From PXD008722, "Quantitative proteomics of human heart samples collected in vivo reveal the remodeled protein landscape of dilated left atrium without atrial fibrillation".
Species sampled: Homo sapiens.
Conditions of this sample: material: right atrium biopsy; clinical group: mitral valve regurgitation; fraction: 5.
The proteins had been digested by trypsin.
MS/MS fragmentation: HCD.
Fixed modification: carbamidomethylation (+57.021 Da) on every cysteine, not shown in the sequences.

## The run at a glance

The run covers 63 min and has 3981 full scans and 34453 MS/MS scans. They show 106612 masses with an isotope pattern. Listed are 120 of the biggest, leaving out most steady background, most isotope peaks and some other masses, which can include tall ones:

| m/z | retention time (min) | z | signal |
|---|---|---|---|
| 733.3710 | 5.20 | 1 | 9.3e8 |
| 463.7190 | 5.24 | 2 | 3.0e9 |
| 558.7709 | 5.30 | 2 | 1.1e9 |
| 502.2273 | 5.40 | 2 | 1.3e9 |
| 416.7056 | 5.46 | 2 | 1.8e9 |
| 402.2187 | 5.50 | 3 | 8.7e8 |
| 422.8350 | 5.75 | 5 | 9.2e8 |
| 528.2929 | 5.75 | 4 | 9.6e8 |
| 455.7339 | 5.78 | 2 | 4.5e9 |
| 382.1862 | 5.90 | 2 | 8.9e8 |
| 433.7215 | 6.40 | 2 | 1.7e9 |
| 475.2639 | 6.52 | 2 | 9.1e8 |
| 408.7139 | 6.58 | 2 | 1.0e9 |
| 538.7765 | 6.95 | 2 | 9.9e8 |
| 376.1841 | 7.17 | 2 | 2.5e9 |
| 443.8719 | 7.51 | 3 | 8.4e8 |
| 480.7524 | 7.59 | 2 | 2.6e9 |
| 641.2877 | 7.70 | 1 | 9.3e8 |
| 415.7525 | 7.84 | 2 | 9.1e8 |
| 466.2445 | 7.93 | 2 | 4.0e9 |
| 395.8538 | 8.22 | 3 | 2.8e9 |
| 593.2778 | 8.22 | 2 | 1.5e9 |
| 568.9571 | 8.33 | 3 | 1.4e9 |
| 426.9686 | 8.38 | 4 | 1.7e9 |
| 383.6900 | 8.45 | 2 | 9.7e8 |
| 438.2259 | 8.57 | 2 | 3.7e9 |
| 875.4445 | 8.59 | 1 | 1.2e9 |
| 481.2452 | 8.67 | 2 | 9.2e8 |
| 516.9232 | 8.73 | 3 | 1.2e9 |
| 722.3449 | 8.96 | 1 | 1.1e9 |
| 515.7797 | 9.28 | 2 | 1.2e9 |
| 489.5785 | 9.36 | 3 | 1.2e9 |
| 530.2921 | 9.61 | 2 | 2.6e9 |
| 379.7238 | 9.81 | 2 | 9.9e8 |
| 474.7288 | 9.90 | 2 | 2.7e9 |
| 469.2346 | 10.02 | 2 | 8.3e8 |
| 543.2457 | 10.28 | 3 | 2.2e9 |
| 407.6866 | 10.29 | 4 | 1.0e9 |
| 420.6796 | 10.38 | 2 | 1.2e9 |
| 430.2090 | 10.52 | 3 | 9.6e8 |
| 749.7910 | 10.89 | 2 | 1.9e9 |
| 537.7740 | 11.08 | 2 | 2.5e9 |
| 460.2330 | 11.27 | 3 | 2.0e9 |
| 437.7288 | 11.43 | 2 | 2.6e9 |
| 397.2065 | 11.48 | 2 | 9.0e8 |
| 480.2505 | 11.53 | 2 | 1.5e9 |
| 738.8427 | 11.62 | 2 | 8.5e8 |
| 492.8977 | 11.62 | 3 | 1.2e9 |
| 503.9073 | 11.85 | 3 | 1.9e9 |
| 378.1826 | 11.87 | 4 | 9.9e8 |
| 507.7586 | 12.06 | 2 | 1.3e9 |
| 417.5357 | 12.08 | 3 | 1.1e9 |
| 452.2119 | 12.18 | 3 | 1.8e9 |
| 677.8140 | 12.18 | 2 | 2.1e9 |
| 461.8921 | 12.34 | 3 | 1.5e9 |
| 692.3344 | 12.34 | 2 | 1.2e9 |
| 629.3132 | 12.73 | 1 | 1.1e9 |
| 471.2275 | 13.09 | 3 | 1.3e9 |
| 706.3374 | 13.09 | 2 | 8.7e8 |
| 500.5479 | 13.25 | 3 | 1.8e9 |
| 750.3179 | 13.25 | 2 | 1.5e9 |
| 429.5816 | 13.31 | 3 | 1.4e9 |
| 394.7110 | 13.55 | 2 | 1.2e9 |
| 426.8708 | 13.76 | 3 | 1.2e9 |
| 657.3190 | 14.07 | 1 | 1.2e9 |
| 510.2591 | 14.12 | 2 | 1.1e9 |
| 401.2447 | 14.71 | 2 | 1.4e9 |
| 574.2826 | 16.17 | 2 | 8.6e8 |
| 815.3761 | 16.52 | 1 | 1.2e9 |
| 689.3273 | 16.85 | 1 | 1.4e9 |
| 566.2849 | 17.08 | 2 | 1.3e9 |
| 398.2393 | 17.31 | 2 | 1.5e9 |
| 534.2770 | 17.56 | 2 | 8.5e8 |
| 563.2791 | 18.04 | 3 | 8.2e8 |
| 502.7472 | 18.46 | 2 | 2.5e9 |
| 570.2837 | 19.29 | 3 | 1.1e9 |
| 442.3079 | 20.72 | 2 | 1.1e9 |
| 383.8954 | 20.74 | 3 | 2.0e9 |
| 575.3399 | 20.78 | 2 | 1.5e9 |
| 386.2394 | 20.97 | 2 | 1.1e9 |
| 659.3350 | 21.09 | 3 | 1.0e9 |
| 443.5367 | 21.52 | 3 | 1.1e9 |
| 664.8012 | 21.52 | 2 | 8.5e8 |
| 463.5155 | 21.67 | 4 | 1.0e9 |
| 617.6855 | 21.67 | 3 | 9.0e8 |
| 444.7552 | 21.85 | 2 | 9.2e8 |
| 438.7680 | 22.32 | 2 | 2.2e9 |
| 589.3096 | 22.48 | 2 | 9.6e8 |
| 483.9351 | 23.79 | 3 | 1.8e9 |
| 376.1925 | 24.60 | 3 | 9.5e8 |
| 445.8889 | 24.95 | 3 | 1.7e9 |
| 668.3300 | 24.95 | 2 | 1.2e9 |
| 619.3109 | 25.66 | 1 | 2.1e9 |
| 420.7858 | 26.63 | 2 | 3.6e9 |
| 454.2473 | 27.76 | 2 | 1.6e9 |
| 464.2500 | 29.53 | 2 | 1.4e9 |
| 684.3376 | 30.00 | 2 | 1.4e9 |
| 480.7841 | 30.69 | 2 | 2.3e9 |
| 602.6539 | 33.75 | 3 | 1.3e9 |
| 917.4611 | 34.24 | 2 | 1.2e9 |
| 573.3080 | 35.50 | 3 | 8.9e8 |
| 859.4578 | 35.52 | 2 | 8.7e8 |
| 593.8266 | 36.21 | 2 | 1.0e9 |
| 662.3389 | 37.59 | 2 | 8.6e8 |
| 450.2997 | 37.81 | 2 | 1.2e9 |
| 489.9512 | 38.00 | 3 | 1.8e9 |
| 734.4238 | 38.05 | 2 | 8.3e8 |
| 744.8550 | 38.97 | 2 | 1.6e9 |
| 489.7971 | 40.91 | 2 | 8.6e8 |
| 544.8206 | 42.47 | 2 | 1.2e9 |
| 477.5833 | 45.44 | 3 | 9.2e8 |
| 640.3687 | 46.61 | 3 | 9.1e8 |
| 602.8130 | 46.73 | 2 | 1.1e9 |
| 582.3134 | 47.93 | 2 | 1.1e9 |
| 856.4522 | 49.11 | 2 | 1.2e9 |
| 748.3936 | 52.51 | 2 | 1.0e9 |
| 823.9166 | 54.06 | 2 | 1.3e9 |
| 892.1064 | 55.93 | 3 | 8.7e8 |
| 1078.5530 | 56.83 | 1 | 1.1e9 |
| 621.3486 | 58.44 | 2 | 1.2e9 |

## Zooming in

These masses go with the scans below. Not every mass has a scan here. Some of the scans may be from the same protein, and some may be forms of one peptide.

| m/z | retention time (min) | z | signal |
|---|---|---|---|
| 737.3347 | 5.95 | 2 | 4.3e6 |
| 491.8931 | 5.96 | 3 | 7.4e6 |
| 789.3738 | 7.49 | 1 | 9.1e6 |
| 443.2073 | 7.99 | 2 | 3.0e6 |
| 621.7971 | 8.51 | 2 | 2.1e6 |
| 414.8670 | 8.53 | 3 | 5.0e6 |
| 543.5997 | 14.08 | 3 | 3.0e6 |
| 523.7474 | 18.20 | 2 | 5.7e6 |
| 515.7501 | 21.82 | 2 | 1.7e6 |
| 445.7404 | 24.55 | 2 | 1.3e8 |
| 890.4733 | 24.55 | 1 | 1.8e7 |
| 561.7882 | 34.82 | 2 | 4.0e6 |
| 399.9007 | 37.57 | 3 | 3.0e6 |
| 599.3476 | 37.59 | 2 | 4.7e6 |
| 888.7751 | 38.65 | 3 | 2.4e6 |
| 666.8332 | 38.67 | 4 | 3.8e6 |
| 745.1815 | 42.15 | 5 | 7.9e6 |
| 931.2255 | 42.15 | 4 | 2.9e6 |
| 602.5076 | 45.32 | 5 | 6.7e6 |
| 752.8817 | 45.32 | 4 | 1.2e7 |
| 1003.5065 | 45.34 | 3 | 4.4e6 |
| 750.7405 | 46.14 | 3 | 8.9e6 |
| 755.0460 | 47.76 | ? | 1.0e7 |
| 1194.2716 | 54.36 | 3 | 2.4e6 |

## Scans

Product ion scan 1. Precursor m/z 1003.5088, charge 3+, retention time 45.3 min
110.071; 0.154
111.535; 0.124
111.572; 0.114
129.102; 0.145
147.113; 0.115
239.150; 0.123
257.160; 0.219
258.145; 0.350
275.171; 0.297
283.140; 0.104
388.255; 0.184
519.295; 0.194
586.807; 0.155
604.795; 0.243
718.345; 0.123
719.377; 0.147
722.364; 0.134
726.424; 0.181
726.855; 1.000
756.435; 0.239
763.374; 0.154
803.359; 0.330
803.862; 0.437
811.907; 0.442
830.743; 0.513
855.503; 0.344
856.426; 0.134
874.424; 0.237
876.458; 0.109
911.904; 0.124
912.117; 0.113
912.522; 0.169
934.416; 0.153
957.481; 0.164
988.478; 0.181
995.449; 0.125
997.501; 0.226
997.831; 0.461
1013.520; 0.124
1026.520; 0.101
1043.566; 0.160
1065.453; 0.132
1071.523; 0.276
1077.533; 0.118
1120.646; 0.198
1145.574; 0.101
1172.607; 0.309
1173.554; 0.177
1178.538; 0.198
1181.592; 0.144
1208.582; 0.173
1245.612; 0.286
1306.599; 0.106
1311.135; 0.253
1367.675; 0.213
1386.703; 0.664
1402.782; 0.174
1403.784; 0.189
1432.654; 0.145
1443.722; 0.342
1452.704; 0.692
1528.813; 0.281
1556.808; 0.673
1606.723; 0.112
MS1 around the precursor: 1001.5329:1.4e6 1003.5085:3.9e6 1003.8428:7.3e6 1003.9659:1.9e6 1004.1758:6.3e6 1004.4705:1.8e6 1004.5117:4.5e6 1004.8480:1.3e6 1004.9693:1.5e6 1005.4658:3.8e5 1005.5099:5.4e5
Candidate: VRSGVSGIVGMEVDGLPFHNTHAEMIQK, confident
Assignments: y_1 147.113; y_2 275.171; y_3 388.255; y_4 519.295; y_6 719.377; y_7 856.426; y_8 957.481; y_9 1071.523; y_10 1208.582; y_10^2+ 604.795; y_12 1452.704; y_12^2+ 726.855; y_14^2+ 811.907; b_8 756.435; b_9 855.503; b_10 912.522; b_11 1043.566; b_12 1172.607; b_12^2+ 586.807; b_14 1386.703; b_15 1443.722; b_15^2+ 722.364; b_16 1556.808; b_20^2+ 1026.520; b_22^2+ 1145.574; b_24^2+ 1245.612; b_25^2+ 1311.135; b_26^2+ 1367.675; y_1-H2O 129.102; y_2-H2O 257.160; y_2-NH3 258.145; y_12-NH3^2+ 718.345; b_2-NH3 239.150; a_16 1528.813; prec-H2O^3+ 997.501; prec-NH3^3+ 997.831; H immonium 110.071
Further peaks fit a co-eluting peptide: LAENFCVCHLATGDMLR, charge 2, m/z 1003.96; its peaks: y_7 763.374; y_8 876.458; y_9 1013.520; y_10 1173.554; y_12 1432.654

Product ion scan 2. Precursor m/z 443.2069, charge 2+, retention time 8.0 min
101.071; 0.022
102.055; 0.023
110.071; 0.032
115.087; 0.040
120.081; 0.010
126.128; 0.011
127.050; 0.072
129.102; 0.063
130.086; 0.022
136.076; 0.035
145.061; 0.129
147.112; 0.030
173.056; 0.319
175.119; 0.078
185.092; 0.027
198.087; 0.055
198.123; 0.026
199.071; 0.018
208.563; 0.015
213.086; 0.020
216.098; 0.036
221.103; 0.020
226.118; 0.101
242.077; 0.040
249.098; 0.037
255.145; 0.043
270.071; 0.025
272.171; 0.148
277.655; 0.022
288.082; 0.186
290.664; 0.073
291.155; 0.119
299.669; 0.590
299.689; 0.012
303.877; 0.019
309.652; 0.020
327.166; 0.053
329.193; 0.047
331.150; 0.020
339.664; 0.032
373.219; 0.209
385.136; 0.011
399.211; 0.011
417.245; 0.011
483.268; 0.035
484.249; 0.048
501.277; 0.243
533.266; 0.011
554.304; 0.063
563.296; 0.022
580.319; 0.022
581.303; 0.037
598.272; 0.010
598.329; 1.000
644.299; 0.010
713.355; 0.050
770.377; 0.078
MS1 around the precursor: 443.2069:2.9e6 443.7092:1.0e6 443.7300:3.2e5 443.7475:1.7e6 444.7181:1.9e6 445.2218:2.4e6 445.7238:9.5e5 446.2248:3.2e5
Candidate: N[Deamidated]GDPQTPR, confident
Assignments: y_1 175.119; y_2 272.171; y_3 373.219; y_4 501.277; y_5 598.329; y_5^2+ 299.669; y_6 713.355; y_7 770.377; b_2 173.056; b_3 288.082; b_4 385.136; y_2-NH3 255.145; y_4-H2O 483.268; y_4-NH3 484.249; y_5-H2O 580.319; y_5-NH3 581.303; y_5-H2O^2+ 290.664; y_5-NH3^2+ 291.155; b_3-H2O 270.071; a_2 145.061; int DP-CO 185.092; int PQ-CO 198.123; int DP 213.086; int PQ 226.118; int PQT 327.166; Q immonium 101.071

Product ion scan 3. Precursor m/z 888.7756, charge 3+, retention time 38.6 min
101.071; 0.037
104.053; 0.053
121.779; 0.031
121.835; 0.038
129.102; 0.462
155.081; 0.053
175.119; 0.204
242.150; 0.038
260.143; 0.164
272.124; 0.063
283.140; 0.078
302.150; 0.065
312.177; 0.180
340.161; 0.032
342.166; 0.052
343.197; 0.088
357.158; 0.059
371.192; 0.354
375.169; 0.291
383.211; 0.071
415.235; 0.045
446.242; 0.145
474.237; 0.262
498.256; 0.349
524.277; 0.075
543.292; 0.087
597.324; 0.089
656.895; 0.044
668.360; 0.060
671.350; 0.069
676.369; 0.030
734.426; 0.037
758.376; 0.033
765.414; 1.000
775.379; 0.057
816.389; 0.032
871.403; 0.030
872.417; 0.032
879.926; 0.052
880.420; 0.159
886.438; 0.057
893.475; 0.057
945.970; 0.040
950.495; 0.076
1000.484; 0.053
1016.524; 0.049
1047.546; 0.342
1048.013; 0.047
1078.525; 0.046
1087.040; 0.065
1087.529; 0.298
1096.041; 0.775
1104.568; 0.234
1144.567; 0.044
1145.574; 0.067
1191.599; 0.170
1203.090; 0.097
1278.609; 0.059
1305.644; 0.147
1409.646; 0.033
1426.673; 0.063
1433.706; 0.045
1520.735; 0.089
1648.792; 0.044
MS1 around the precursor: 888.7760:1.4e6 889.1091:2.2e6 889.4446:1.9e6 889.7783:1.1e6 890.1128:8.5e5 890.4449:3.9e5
Candidate: MKDVPGFLQQSQNSGPGQPAVWHR, confident
Assignments: y_1 175.119; y_2 312.177; y_3 498.256; y_4 597.324; y_5 668.360; y_6 765.414; y_6^2+ 383.211; y_7 893.475; y_8 950.495; y_9 1047.546; y_9^2+ 524.277; y_10 1104.568; y_11 1191.599; y_12 1305.644; y_13 1433.706; y_14 1520.735; y_15 1648.792; y_20^2+ 1096.041; y_21^2+ 1145.574; y_22^2+ 1203.090; b_2 260.143; b_3 375.169; b_4 474.237; b_7 775.379; b_9 1016.524; y_15-NH3^2+ 816.389; y_16-H2O^2+ 879.926; y_16-NH3^2+ 880.420; y_20-H2O^2+ 1087.040; b_3-H2O 357.158; a_4 446.242; int PG 155.081; int LQ 242.150; int PGQ 283.140; int PGF 302.150; int GPGQ 340.161; int KDV 343.197; int PGFL 415.235; int PGFLQ 543.292; int PGFLQQ 671.350; Q immonium 101.071; M immonium 104.053

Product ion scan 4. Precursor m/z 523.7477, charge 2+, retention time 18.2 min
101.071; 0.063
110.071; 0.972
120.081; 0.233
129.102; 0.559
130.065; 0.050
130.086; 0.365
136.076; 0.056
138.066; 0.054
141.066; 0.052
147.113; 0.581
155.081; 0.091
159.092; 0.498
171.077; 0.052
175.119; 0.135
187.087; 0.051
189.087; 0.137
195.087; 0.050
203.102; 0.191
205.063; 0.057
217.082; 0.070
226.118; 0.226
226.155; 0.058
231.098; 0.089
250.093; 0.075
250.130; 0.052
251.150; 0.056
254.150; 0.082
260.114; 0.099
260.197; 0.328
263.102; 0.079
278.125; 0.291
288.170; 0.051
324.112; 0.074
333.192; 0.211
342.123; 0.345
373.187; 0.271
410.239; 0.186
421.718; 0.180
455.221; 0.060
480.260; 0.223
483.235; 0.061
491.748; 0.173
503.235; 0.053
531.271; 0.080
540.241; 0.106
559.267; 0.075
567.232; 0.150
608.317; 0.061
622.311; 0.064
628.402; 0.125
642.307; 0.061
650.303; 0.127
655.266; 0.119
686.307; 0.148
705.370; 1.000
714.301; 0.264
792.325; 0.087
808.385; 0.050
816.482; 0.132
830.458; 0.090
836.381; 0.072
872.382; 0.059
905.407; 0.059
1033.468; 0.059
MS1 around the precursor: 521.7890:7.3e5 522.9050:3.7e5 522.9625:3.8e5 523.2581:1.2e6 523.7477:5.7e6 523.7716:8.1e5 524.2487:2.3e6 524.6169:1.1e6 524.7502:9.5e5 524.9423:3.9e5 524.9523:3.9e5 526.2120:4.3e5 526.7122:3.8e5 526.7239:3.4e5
Candidate: M[Oxidation]GHPQFWK, confident
Assignments: y_1 147.113; y_2 333.192; y_3 480.260; y_4 608.317; y_5 705.370; y_6^2+ 421.718; b_2 205.063; b_3 342.123; b_5 567.232; b_6 714.301; y_1-H2O 129.102; y_1-NH3 130.086; b_2-CH4SO 141.066; b_3-CH4SO 278.125; b_3-H2O 324.112; b_5-CH4SO 503.235; b_6-CH4SO 650.303; b_7-CH4SO 836.381; a_6 686.307; prec-CH4SO^2+ 491.748; int GH 195.087; int PQ 226.118; int PQF 373.187; int PQFW 559.267; Q immonium 101.071; H immonium 110.071; F immonium 120.081; W immonium 159.092
Further peaks fit a co-eluting peptide: VGQHLQLHDSYDR, charge 3, m/z 523.26; its peaks: y_1 175.119; y_4 540.241; y_5 655.266; y_6 792.325; y_7 905.407; y_8 1033.468

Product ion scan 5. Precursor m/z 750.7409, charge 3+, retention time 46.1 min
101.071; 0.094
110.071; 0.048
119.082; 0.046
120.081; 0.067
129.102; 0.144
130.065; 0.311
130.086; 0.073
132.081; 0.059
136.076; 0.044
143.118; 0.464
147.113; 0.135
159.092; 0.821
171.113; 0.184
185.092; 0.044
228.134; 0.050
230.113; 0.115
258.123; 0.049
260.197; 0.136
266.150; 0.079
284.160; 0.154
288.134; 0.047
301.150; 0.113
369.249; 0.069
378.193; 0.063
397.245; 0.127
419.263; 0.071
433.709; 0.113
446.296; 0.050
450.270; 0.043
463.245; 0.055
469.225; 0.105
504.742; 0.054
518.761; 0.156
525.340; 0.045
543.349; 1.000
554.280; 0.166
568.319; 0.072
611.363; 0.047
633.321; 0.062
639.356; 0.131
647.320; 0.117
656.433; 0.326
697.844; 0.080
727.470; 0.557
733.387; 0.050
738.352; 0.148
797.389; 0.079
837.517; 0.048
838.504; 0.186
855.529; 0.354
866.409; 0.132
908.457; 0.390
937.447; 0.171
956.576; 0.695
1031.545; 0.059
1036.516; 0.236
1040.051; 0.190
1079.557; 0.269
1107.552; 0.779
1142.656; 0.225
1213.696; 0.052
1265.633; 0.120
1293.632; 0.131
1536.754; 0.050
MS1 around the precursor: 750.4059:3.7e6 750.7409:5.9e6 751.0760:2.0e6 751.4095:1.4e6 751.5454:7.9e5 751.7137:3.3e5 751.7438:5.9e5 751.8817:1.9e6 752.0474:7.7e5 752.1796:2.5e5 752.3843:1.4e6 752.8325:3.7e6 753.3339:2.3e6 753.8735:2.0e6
Candidate: AVGPSRAPGDQAWTQALPSVIK at M+1, confident
Assignments: y_1 147.113; y_2 260.197; y_4 446.296; y_5 543.349; y_6 656.433; y_7 727.470; y_8 855.529; y_9 956.576; y_10 1142.656; y_11 1213.696; y_20^2+ 1040.051; b_2 171.113; b_3 228.134; b_6 568.319; b_7 639.356; b_10 908.457; b_11 1036.516; b_11^2+ 518.761; b_12 1107.552; b_12^2+ 554.280; b_13 1293.632; b_13^2+ 647.320; b_14^2+ 697.844; b_16^2+ 797.389; y_1-H2O 129.102; y_1-NH3 130.086; y_5-H2O 525.340; y_8-H2O 837.517; y_8-NH3 838.504; y_8-H2O^2+ 419.263; y_20-NH3^2+ 1031.545; a_2 143.118; a_7 611.363; a_12 1079.557; a_13 1265.633; int PS 185.092; int TQ 230.113; int AW 258.123; int PSV-H2O 266.150; int PSV 284.160; int WT 288.134; int TQA 301.150; int LPSV 397.245; Q immonium 101.071; W immonium 159.092

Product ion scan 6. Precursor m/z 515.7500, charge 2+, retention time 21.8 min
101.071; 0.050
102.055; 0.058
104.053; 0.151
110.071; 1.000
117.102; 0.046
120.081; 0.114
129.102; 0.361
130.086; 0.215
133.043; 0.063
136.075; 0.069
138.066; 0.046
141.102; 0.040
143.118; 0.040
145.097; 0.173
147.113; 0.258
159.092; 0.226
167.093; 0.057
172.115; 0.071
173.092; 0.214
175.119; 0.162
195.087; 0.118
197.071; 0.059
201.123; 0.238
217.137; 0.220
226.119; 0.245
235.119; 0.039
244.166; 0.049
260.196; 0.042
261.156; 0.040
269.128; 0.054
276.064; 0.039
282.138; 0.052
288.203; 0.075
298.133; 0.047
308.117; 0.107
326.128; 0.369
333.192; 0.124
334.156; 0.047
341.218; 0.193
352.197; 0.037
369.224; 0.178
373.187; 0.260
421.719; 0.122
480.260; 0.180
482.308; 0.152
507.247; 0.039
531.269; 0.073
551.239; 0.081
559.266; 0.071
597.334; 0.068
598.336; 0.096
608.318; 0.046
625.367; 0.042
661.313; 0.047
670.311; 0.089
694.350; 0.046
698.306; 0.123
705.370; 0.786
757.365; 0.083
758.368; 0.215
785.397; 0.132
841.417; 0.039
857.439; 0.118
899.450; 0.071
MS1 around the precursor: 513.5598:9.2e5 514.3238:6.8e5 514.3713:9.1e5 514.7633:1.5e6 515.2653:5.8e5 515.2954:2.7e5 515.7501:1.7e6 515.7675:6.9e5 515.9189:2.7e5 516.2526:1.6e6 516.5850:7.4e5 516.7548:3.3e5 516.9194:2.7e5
Compared with scan 4, the neutral mass is about 16.00 Da lighter. The peaks in common include scan 4's y_1, y_2, y_3, y_4, y_5 and y_6^2+. Moved by the same mass: scan 4's b_3 to 326.128, b_5 to 551.239, b_6 to 698.306.
Candidate: MGHPQFWK, confident
Assignments: y_1 147.113; y_2 333.192; y_3 480.260; y_4 608.318; y_5 705.370; y_6^2+ 421.719; y_7 899.450; b_3 326.128; b_5 551.239; b_6 698.306; y_1-H2O 129.102; y_1-NH3 130.086; b_3-H2O 308.117; a_3 298.133; a_6 670.311; int GH-CO 167.093; int GH 195.087; int PQ 226.119; int HP 235.119; int FW 334.156; int PQF 373.187; int PQFW 559.266; Q immonium 101.071; M immonium 104.053; H immonium 110.071; F immonium 120.081; W immonium 159.092
Further peaks fit a co-eluting peptide: TAVCDIPPR, charge 2, m/z 514.76; its peaks: b_2 173.092; y_1 175.119; y_3 369.224; y_4 482.308; y_5 597.334; y_6 757.365

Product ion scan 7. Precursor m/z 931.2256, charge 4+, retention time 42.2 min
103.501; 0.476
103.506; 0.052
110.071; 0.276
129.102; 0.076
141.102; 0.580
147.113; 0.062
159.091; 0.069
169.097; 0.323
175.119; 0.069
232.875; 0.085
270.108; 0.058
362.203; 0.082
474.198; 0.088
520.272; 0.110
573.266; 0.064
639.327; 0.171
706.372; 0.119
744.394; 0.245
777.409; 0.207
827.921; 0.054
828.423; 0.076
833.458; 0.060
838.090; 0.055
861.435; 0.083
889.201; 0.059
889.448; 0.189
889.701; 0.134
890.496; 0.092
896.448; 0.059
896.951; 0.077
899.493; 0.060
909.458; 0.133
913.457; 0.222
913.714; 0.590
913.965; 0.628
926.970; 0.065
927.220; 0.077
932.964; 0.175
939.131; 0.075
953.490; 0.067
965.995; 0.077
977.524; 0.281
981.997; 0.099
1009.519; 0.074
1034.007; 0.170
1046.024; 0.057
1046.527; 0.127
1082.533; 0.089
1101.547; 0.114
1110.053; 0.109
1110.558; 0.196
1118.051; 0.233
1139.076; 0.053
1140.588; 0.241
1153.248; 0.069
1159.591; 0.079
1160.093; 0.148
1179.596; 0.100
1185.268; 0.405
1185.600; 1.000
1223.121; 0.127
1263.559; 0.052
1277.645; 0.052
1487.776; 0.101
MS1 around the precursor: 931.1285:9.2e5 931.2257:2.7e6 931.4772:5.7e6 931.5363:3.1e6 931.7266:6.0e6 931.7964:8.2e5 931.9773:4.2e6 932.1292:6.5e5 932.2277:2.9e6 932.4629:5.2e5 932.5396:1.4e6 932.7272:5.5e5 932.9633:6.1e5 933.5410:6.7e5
Candidate: APPGCLTPERIPEVHHISQDPLHYSIASVSASQK, fairly confident
Assignments: y_1 147.113; y_3 362.203; y_5 520.272; y_7 706.372; y_8 777.409; y_9 890.496; y_10 977.524; y_11 1140.588; y_12 1277.645; y_12^2+ 639.327; y_14 1487.776; y_14^2+ 744.394; y_17^2+ 909.458; y_18^2+ 965.995; y_32^3+ 1185.268; y_32^4+ 889.201; b_2 169.097; b_15^2+ 827.921; b_16^2+ 896.448; b_20^2+ 1118.051; b_22^2+ 1223.121; b_23^3+ 861.435; y_1-H2O 129.102; a_2 141.102; prec-NH3^4+ 926.970; H immonium 110.071; b_15^2+ iso1 828.423; y_32^4+ iso1 889.448; y_32^4+ iso2 889.701; b_16^2+ iso1 896.951; prec-NH3^4+ iso1 927.220; y_32^3+ iso1 1185.600

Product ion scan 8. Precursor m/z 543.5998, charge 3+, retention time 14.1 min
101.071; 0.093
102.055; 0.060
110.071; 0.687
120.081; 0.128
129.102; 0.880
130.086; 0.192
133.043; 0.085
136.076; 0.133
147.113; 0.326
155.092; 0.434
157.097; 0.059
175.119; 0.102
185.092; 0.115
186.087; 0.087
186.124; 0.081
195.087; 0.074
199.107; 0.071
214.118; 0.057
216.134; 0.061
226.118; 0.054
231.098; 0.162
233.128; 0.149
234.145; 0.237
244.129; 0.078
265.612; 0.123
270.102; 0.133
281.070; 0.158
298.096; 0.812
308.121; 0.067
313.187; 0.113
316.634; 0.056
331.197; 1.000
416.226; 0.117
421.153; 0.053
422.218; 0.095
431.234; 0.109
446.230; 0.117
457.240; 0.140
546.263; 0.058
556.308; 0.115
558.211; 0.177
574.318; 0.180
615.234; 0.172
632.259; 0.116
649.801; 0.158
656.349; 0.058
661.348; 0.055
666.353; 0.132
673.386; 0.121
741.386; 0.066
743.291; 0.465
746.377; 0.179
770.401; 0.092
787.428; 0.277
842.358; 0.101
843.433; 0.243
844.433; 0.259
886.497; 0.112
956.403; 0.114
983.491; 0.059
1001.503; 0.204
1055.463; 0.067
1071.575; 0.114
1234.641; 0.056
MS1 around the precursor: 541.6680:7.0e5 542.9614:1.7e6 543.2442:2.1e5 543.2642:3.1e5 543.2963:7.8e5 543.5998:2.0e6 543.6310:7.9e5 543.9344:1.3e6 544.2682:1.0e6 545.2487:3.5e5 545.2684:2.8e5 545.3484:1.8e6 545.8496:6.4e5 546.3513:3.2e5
Candidate: HCPYGQVNVKDPSK, confident
Assignments: y_1 147.113; y_2 234.145; y_3 331.197; y_5 574.318; y_6 673.386; y_7 787.428; y_8 886.497; y_10 1071.575; y_11 1234.641; y_12^2+ 666.353; b_2 298.096; b_4 558.211; b_5 615.234; b_5^2+ 308.121; b_6 743.291; b_7 842.358; b_8 956.403; b_9 1055.463; b_11^2+ 649.801; y_1-H2O 129.102; y_1-NH3 130.086; y_2-H2O 216.134; y_3-H2O 313.187; y_3-H2O^2+ 157.097; y_5-H2O 556.308; y_7-NH3 770.401; a_2 270.102; int PS 185.092; int GQ 186.087; int VN-CO 186.124; int VN 214.118; int KD 244.129; int CPY 421.153; int NVKD 457.240; Q immonium 101.071; H immonium 110.071; C(cam) immonium 133.043; Y immonium 136.076

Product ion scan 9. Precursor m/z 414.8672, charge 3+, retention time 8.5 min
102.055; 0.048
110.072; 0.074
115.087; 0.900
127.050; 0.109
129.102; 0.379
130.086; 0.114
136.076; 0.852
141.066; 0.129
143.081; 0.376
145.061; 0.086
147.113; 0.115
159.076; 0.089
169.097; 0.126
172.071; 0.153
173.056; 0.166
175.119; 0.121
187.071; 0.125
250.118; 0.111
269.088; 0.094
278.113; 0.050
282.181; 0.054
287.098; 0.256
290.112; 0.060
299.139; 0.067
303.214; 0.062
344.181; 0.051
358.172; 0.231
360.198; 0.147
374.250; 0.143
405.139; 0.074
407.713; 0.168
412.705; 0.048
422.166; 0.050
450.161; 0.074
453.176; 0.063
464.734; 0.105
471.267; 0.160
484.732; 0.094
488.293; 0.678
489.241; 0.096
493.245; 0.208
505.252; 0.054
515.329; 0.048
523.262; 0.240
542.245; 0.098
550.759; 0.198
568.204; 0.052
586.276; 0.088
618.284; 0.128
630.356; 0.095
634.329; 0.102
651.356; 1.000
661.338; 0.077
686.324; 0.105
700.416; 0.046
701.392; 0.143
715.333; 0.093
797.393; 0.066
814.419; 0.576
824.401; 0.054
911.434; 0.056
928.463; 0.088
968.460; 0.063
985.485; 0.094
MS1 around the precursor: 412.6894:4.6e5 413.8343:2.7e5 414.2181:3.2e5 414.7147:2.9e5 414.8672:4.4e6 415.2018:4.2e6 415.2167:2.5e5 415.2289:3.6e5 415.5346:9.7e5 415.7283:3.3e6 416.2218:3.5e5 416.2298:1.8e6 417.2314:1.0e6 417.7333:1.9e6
Candidate: AADGNYYNARK, confident
Assignments: y_1 147.113; y_2 303.214; y_3 374.250; y_4 488.293; y_5 651.356; y_6 814.419; y_6^2+ 407.713; y_7 928.463; y_7^2+ 464.734; y_8 985.485; y_8^2+ 493.245; y_9^2+ 550.759; y_10^2+ 586.276; b_2 143.081; y_1-H2O 129.102; y_1-NH3 130.086; y_4-NH3 471.267; y_5-NH3 634.329; y_6-NH3 797.393; y_7-NH3 911.434; y_8-NH3 968.460; y_8-NH3^2+ 484.732; y_9-NH3^2+ 542.245; a_2 115.087; int DG-CO 145.061; int AD-CO 159.076; int GN 172.071; int DG 173.056; int AD 187.071; int NY-CO 250.118; int NY 278.113; int DGN 287.098; int DGNY 450.161; int YNAR 505.252; Y immonium 136.076

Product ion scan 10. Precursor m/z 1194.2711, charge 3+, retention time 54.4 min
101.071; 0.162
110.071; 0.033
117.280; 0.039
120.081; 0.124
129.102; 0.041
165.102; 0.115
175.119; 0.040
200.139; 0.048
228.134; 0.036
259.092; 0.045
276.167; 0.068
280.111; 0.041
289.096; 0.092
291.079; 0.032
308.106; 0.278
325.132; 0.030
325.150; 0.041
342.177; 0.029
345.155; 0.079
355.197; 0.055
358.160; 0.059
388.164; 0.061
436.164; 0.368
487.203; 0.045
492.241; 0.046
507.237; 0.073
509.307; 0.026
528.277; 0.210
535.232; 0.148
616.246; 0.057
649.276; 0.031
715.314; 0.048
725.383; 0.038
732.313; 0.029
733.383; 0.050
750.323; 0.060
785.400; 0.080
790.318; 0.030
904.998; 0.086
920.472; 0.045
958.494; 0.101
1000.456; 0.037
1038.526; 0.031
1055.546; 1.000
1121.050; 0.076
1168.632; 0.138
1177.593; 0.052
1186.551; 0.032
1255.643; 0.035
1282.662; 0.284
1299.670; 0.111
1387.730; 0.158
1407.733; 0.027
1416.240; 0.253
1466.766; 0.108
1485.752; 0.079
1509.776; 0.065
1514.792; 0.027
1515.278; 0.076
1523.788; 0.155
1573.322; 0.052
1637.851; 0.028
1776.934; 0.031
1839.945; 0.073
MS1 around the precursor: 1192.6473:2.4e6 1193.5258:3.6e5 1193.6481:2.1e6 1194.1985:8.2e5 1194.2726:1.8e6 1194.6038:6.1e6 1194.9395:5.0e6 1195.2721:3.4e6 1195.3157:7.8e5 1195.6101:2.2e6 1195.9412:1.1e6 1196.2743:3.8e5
Candidate: FCQVNTGPLPLLGQSEPEKWMLPPQGAISETR, confident
Assignments: y_1 175.119; y_2 276.167; y_4 492.241; y_7 733.383; y_9 958.494; y_10 1055.546; y_10^2+ 528.277; y_11 1168.632; y_12 1299.670; y_13 1485.752; y_16 1839.945; y_16^2+ 920.472; y_20^2+ 1121.050; y_21^2+ 1177.593; y_23^2+ 1282.662; y_25^2+ 1387.730; y_26^2+ 1416.240; y_27^2+ 1466.766; y_28^2+ 1523.788; y_29^2+ 1573.322; b_2 308.106; b_3 436.164; b_4 535.232; b_5 649.276; b_6 750.323; y_10-NH3 1038.526; y_26-NH3^2+ 1407.733; y_28-H2O^2+ 1514.792; y_28-NH3^2+ 1515.278; b_6-H2O 732.313; b_7-NH3 790.318; b_9-NH3 1000.456; a_2 280.111; a_4 507.237; int QV-CO 200.139; int QV 228.134; int CQ 289.096; int QVN 342.177; int PEK 355.197; int CQV 388.164; int PLLGQ 509.307; int PEKWML 785.400; Q immonium 101.071; F immonium 120.081

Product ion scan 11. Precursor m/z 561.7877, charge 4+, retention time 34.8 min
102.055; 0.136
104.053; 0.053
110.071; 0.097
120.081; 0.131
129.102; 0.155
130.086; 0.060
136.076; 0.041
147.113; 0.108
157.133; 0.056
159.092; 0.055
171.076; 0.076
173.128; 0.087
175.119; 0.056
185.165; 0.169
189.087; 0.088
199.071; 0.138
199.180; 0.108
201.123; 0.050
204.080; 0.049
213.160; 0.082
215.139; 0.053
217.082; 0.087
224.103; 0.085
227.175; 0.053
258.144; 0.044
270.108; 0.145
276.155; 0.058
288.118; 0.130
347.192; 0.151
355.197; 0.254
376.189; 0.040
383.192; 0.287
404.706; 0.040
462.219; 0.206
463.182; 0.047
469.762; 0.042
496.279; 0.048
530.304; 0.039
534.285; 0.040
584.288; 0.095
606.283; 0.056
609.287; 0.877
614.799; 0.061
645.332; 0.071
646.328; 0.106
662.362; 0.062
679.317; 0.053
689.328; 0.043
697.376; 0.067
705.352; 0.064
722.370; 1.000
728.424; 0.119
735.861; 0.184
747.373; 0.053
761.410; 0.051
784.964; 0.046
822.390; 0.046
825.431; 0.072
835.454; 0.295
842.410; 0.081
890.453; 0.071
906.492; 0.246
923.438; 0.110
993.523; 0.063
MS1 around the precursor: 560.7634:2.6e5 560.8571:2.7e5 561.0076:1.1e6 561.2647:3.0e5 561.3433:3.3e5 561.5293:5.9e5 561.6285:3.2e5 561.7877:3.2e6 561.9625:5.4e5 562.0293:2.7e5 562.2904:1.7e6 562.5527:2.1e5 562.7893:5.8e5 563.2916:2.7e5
Candidate: KKM[Oxidation]EGDLNEIEIQLSHANR at M+3, tentative; else KKM[Oxidation]EGDLN[Deamidated]EIEIQLSHANR at M+2, tentative
A deamidated peptide is hard to tell from a heavier isotope of the unmodified one.
Assignments (best match): y_1 175.119; y_5 584.288; y_6 697.376; y_7 825.431; y_8^2+ 469.762; y_9^2+ 534.285; b_2^2+ 129.102; y_7-NH3^2+ 404.706; E immonium 102.055; M immonium 104.053; H immonium 110.071

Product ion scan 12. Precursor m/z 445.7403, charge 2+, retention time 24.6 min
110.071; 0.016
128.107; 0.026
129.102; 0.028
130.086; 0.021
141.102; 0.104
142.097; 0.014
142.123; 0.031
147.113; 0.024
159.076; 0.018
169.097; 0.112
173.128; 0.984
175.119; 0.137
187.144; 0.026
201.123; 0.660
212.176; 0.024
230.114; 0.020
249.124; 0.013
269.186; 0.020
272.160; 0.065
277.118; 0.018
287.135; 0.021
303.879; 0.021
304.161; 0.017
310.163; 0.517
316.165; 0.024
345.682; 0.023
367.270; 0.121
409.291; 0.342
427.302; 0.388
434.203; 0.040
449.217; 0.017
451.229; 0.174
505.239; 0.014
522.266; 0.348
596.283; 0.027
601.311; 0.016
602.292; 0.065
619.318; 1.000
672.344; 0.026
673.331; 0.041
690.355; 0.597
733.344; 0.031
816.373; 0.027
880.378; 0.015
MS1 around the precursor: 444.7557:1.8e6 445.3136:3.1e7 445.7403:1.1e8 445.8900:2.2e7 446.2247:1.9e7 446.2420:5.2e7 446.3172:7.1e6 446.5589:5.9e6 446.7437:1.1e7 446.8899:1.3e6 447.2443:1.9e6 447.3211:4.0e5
Candidate: SLAPAFER, confident
Assignments: y_1 175.119; y_2 304.161; y_3 451.229; y_4 522.266; y_5 619.318; y_5^2+ 310.163; y_6 690.355; y_6^2+ 345.682; b_2 201.123; b_3 272.160; y_2-NH3 287.135; y_3-NH3 434.203; y_4-NH3 505.239; y_5-H2O 601.311; y_5-NH3 602.292; y_6-H2O 672.344; y_6-NH3 673.331; a_2 173.128; int AP-CO 141.102; int AP 169.097; int FE-CO 249.124; int FE 277.118; int PAF 316.165
Further peaks fit a co-eluting peptide: LTGAIM[Oxidation]HFGNMK, charge 3, m/z 445.89; its peaks: y_1 147.113; y_4 449.217; y_5 596.283; y_6 733.344; y_7 880.378

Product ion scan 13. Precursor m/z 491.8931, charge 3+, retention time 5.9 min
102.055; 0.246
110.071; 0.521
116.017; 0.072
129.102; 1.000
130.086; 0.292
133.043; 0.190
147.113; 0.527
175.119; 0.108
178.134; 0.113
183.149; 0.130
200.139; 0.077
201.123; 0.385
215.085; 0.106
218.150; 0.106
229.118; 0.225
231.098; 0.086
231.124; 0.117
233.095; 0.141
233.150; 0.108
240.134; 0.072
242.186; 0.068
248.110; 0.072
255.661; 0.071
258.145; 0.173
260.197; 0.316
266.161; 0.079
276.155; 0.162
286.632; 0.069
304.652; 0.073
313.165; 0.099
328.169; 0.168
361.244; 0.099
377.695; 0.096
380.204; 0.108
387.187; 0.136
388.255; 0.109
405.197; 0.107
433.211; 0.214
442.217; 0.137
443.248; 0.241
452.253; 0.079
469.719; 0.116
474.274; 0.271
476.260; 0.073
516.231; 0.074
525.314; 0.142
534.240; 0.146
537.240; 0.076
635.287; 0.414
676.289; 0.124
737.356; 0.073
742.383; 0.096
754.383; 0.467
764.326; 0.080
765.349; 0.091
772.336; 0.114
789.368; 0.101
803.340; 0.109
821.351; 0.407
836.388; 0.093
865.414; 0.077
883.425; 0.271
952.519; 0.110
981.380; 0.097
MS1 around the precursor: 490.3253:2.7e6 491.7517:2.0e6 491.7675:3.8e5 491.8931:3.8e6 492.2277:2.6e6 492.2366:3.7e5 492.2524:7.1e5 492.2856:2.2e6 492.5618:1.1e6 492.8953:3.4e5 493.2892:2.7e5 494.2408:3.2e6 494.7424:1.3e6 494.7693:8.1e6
Candidate: KHNLCGETEEEK, confident
Assignments: y_1 147.113; y_2 276.155; y_3 405.197; y_4 534.240; y_5 635.287; y_6 764.326; y_7 821.351; y_8 981.380; b_2 266.161; b_3 380.204; y_1-H2O 129.102; y_1-NH3 130.086; y_2-H2O 258.145; y_3-H2O 387.187; y_4-H2O 516.231; y_7-H2O 803.340; b_4-NH3 476.260; E immonium 102.055; H immonium 110.071; C(cam) immonium 133.043

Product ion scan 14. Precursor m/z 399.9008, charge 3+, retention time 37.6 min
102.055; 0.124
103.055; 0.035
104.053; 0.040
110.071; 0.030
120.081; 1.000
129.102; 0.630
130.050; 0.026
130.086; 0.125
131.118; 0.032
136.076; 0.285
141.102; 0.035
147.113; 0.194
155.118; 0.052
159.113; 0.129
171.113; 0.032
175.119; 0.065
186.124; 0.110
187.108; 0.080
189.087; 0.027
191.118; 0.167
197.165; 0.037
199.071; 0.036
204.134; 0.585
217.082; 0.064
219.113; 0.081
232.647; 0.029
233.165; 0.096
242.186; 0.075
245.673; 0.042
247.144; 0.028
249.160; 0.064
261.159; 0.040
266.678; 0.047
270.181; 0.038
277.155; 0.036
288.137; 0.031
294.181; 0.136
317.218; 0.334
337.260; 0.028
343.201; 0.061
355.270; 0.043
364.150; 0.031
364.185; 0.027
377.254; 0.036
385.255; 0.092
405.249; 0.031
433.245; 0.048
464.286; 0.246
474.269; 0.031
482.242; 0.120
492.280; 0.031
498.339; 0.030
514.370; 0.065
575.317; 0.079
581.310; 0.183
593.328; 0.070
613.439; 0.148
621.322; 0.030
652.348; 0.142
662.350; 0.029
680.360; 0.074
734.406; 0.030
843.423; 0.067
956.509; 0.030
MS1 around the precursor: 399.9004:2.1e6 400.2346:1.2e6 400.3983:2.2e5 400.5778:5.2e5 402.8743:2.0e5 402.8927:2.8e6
Candidate: LKLYSEFLGK, confident
Assignments: y_1 147.113; y_2 204.134; y_3 317.218; y_3^2+ 159.113; y_4 464.286; y_4^2+ 232.647; y_5 593.328; y_6 680.360; y_7 843.423; y_8 956.509; b_2 242.186; b_3 355.270; b_6 734.406; y_1-H2O 129.102; y_1-NH3 130.086; y_2-H2O 186.124; y_2-NH3 187.108; y_5-H2O 575.317; y_6-H2O 662.350; b_3-H2O 337.260; b_5-H2O^2+ 294.181; int LG 171.113; int SE-CO 189.087; int SE-H2O 199.071; int SE 217.082; int FL-CO 233.165; int LY-CO 249.160; int FL 261.159; int LY 277.155; int SEF 364.150; int LYS 364.185; int KLY 405.249; int KLYS 492.280; E immonium 102.055; F immonium 120.081; Y immonium 136.076

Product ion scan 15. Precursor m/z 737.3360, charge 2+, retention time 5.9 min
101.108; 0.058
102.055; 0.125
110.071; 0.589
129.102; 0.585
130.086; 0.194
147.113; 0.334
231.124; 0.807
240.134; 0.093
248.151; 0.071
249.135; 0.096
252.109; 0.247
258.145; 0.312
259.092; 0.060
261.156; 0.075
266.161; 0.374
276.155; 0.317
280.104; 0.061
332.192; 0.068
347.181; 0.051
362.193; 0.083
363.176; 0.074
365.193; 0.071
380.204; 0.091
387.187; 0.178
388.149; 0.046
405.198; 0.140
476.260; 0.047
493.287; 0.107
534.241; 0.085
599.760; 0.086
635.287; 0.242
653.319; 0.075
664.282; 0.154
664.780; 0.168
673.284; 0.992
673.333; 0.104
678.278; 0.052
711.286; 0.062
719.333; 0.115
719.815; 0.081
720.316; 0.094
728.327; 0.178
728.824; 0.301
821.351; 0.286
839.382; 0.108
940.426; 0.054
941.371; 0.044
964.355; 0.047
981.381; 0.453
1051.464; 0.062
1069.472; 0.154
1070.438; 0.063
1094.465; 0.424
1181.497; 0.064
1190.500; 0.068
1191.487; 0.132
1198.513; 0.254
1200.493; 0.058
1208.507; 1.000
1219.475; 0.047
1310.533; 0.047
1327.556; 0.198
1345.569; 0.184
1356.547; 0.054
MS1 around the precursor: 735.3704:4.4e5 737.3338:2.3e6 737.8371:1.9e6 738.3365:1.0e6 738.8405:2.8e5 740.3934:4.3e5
Same neutral mass as scan 13, in a different charge state and at about the same time. Recurring here: that scan's b_3, y_1, y_2, y_3, y_4, y_5, y_7 and y_8.
Candidate: KHNLCGETEEEK, confident
Assignments: y_1 147.113; y_2 276.155; y_3 405.198; y_4 534.241; y_5 635.287; y_7 821.351; y_8 981.381; y_9 1094.465; y_10 1208.507; y_11 1345.569; y_11^2+ 673.284; b_2 266.161; b_3 380.204; b_4 493.287; b_5 653.319; b_7 839.382; b_8 940.426; b_9 1069.472; b_10 1198.513; b_10^2+ 599.760; b_11 1327.556; b_11^2+ 664.282; y_1-H2O 129.102; y_1-NH3 130.086; y_2-H2O 258.145; y_3-H2O 387.187; y_8-NH3 964.355; y_10-H2O 1190.500; y_10-NH3 1191.487; y_11-NH3^2+ 664.780; b_2-H2O 248.151; b_2-NH3 249.135; b_3-H2O 362.193; b_3-NH3 363.176; b_4-NH3 476.260; b_9-H2O 1051.464; b_10-NH3 1181.497; b_11-NH3 1310.533; a_1 101.108; prec-H2O^2+ 728.327; prec-NH3^2+ 728.824; int HN 252.109; int EE 259.092; int HNL 365.193; E immonium 102.055; H immonium 110.071

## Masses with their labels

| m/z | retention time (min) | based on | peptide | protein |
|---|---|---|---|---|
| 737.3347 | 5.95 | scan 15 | KHNLCGETEEEK | GSTM1 (or a close relative) |
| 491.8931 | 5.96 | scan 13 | KHNLCGETEEEK | GSTM1 (or a close relative) |
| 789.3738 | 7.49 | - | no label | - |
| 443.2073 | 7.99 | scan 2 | N[Deamidated]GDPQTPR | DGLUCY |
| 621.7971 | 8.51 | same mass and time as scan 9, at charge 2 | AADGNYYNARK | DGLUCY |
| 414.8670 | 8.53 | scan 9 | AADGNYYNARK | DGLUCY |
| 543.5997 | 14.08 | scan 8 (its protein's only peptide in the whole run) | HCPYGQVNVKDPSK | C1orf53 (rests on one peptide) |
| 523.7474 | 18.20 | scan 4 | M[Oxidation]GHPQFWK | DGLUCY |
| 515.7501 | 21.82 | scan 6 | MGHPQFWK | DGLUCY |
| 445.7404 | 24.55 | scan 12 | SLAPAFER | DGLUCY |
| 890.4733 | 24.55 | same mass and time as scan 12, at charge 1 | SLAPAFER | DGLUCY |
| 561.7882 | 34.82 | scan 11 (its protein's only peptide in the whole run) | KKM[Oxidation]EGDLNEIEIQLSHANR at M+3 (only a guess) | MYH3, if the peptide is right (rests on one peptide) |
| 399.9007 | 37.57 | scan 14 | LKLYSEFLGK | GSTM1 (or a close relative) |
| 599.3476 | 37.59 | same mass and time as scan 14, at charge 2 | LKLYSEFLGK | GSTM1 (or a close relative) |
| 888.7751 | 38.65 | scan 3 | MKDVPGFLQQSQNSGPGQPAVWHR | PSMD13 |
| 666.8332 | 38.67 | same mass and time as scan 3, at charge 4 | MKDVPGFLQQSQNSGPGQPAVWHR | PSMD13 |
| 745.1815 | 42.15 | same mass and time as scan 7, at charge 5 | APPGCLTPERIPEVHHISQDPLHYSIASVSASQK | DGLUCY |
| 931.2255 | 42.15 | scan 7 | APPGCLTPERIPEVHHISQDPLHYSIASVSASQK | DGLUCY |
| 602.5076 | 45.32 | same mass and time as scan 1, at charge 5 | VRSGVSGIVGMEVDGLPFHNTHAEMIQK | DGLUCY |
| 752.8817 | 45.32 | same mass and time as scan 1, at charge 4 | VRSGVSGIVGMEVDGLPFHNTHAEMIQK | DGLUCY |
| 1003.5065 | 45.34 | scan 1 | VRSGVSGIVGMEVDGLPFHNTHAEMIQK | DGLUCY |
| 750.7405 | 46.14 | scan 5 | AVGPSRAPGDQAWTQALPSVIK at M+1 | DGLUCY |
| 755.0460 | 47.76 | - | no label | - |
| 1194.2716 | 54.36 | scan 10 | FCQVNTGPLPLLGQSEPEKWMLPPQGAISETR | DGLUCY |

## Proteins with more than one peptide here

- Scans 1, 2, 4, 5, 6, 7, 9, 10 and 12: 8 peptides of D-glutamate cyclase, mitochondrial (DGLUCY, Q7Z3D6). These scans cover residues 47-94, 261-294, 420-427, 440-450, 546-567 and 580-607 of its 616 residues.
- Scans 13, 14 and 15: 2 peptides of Glutathione S-transferase Mu 1 (GSTM1, P09488). These scans cover residues 83-94 and 135-144 of its 218 residues. Each could also come from a close relative.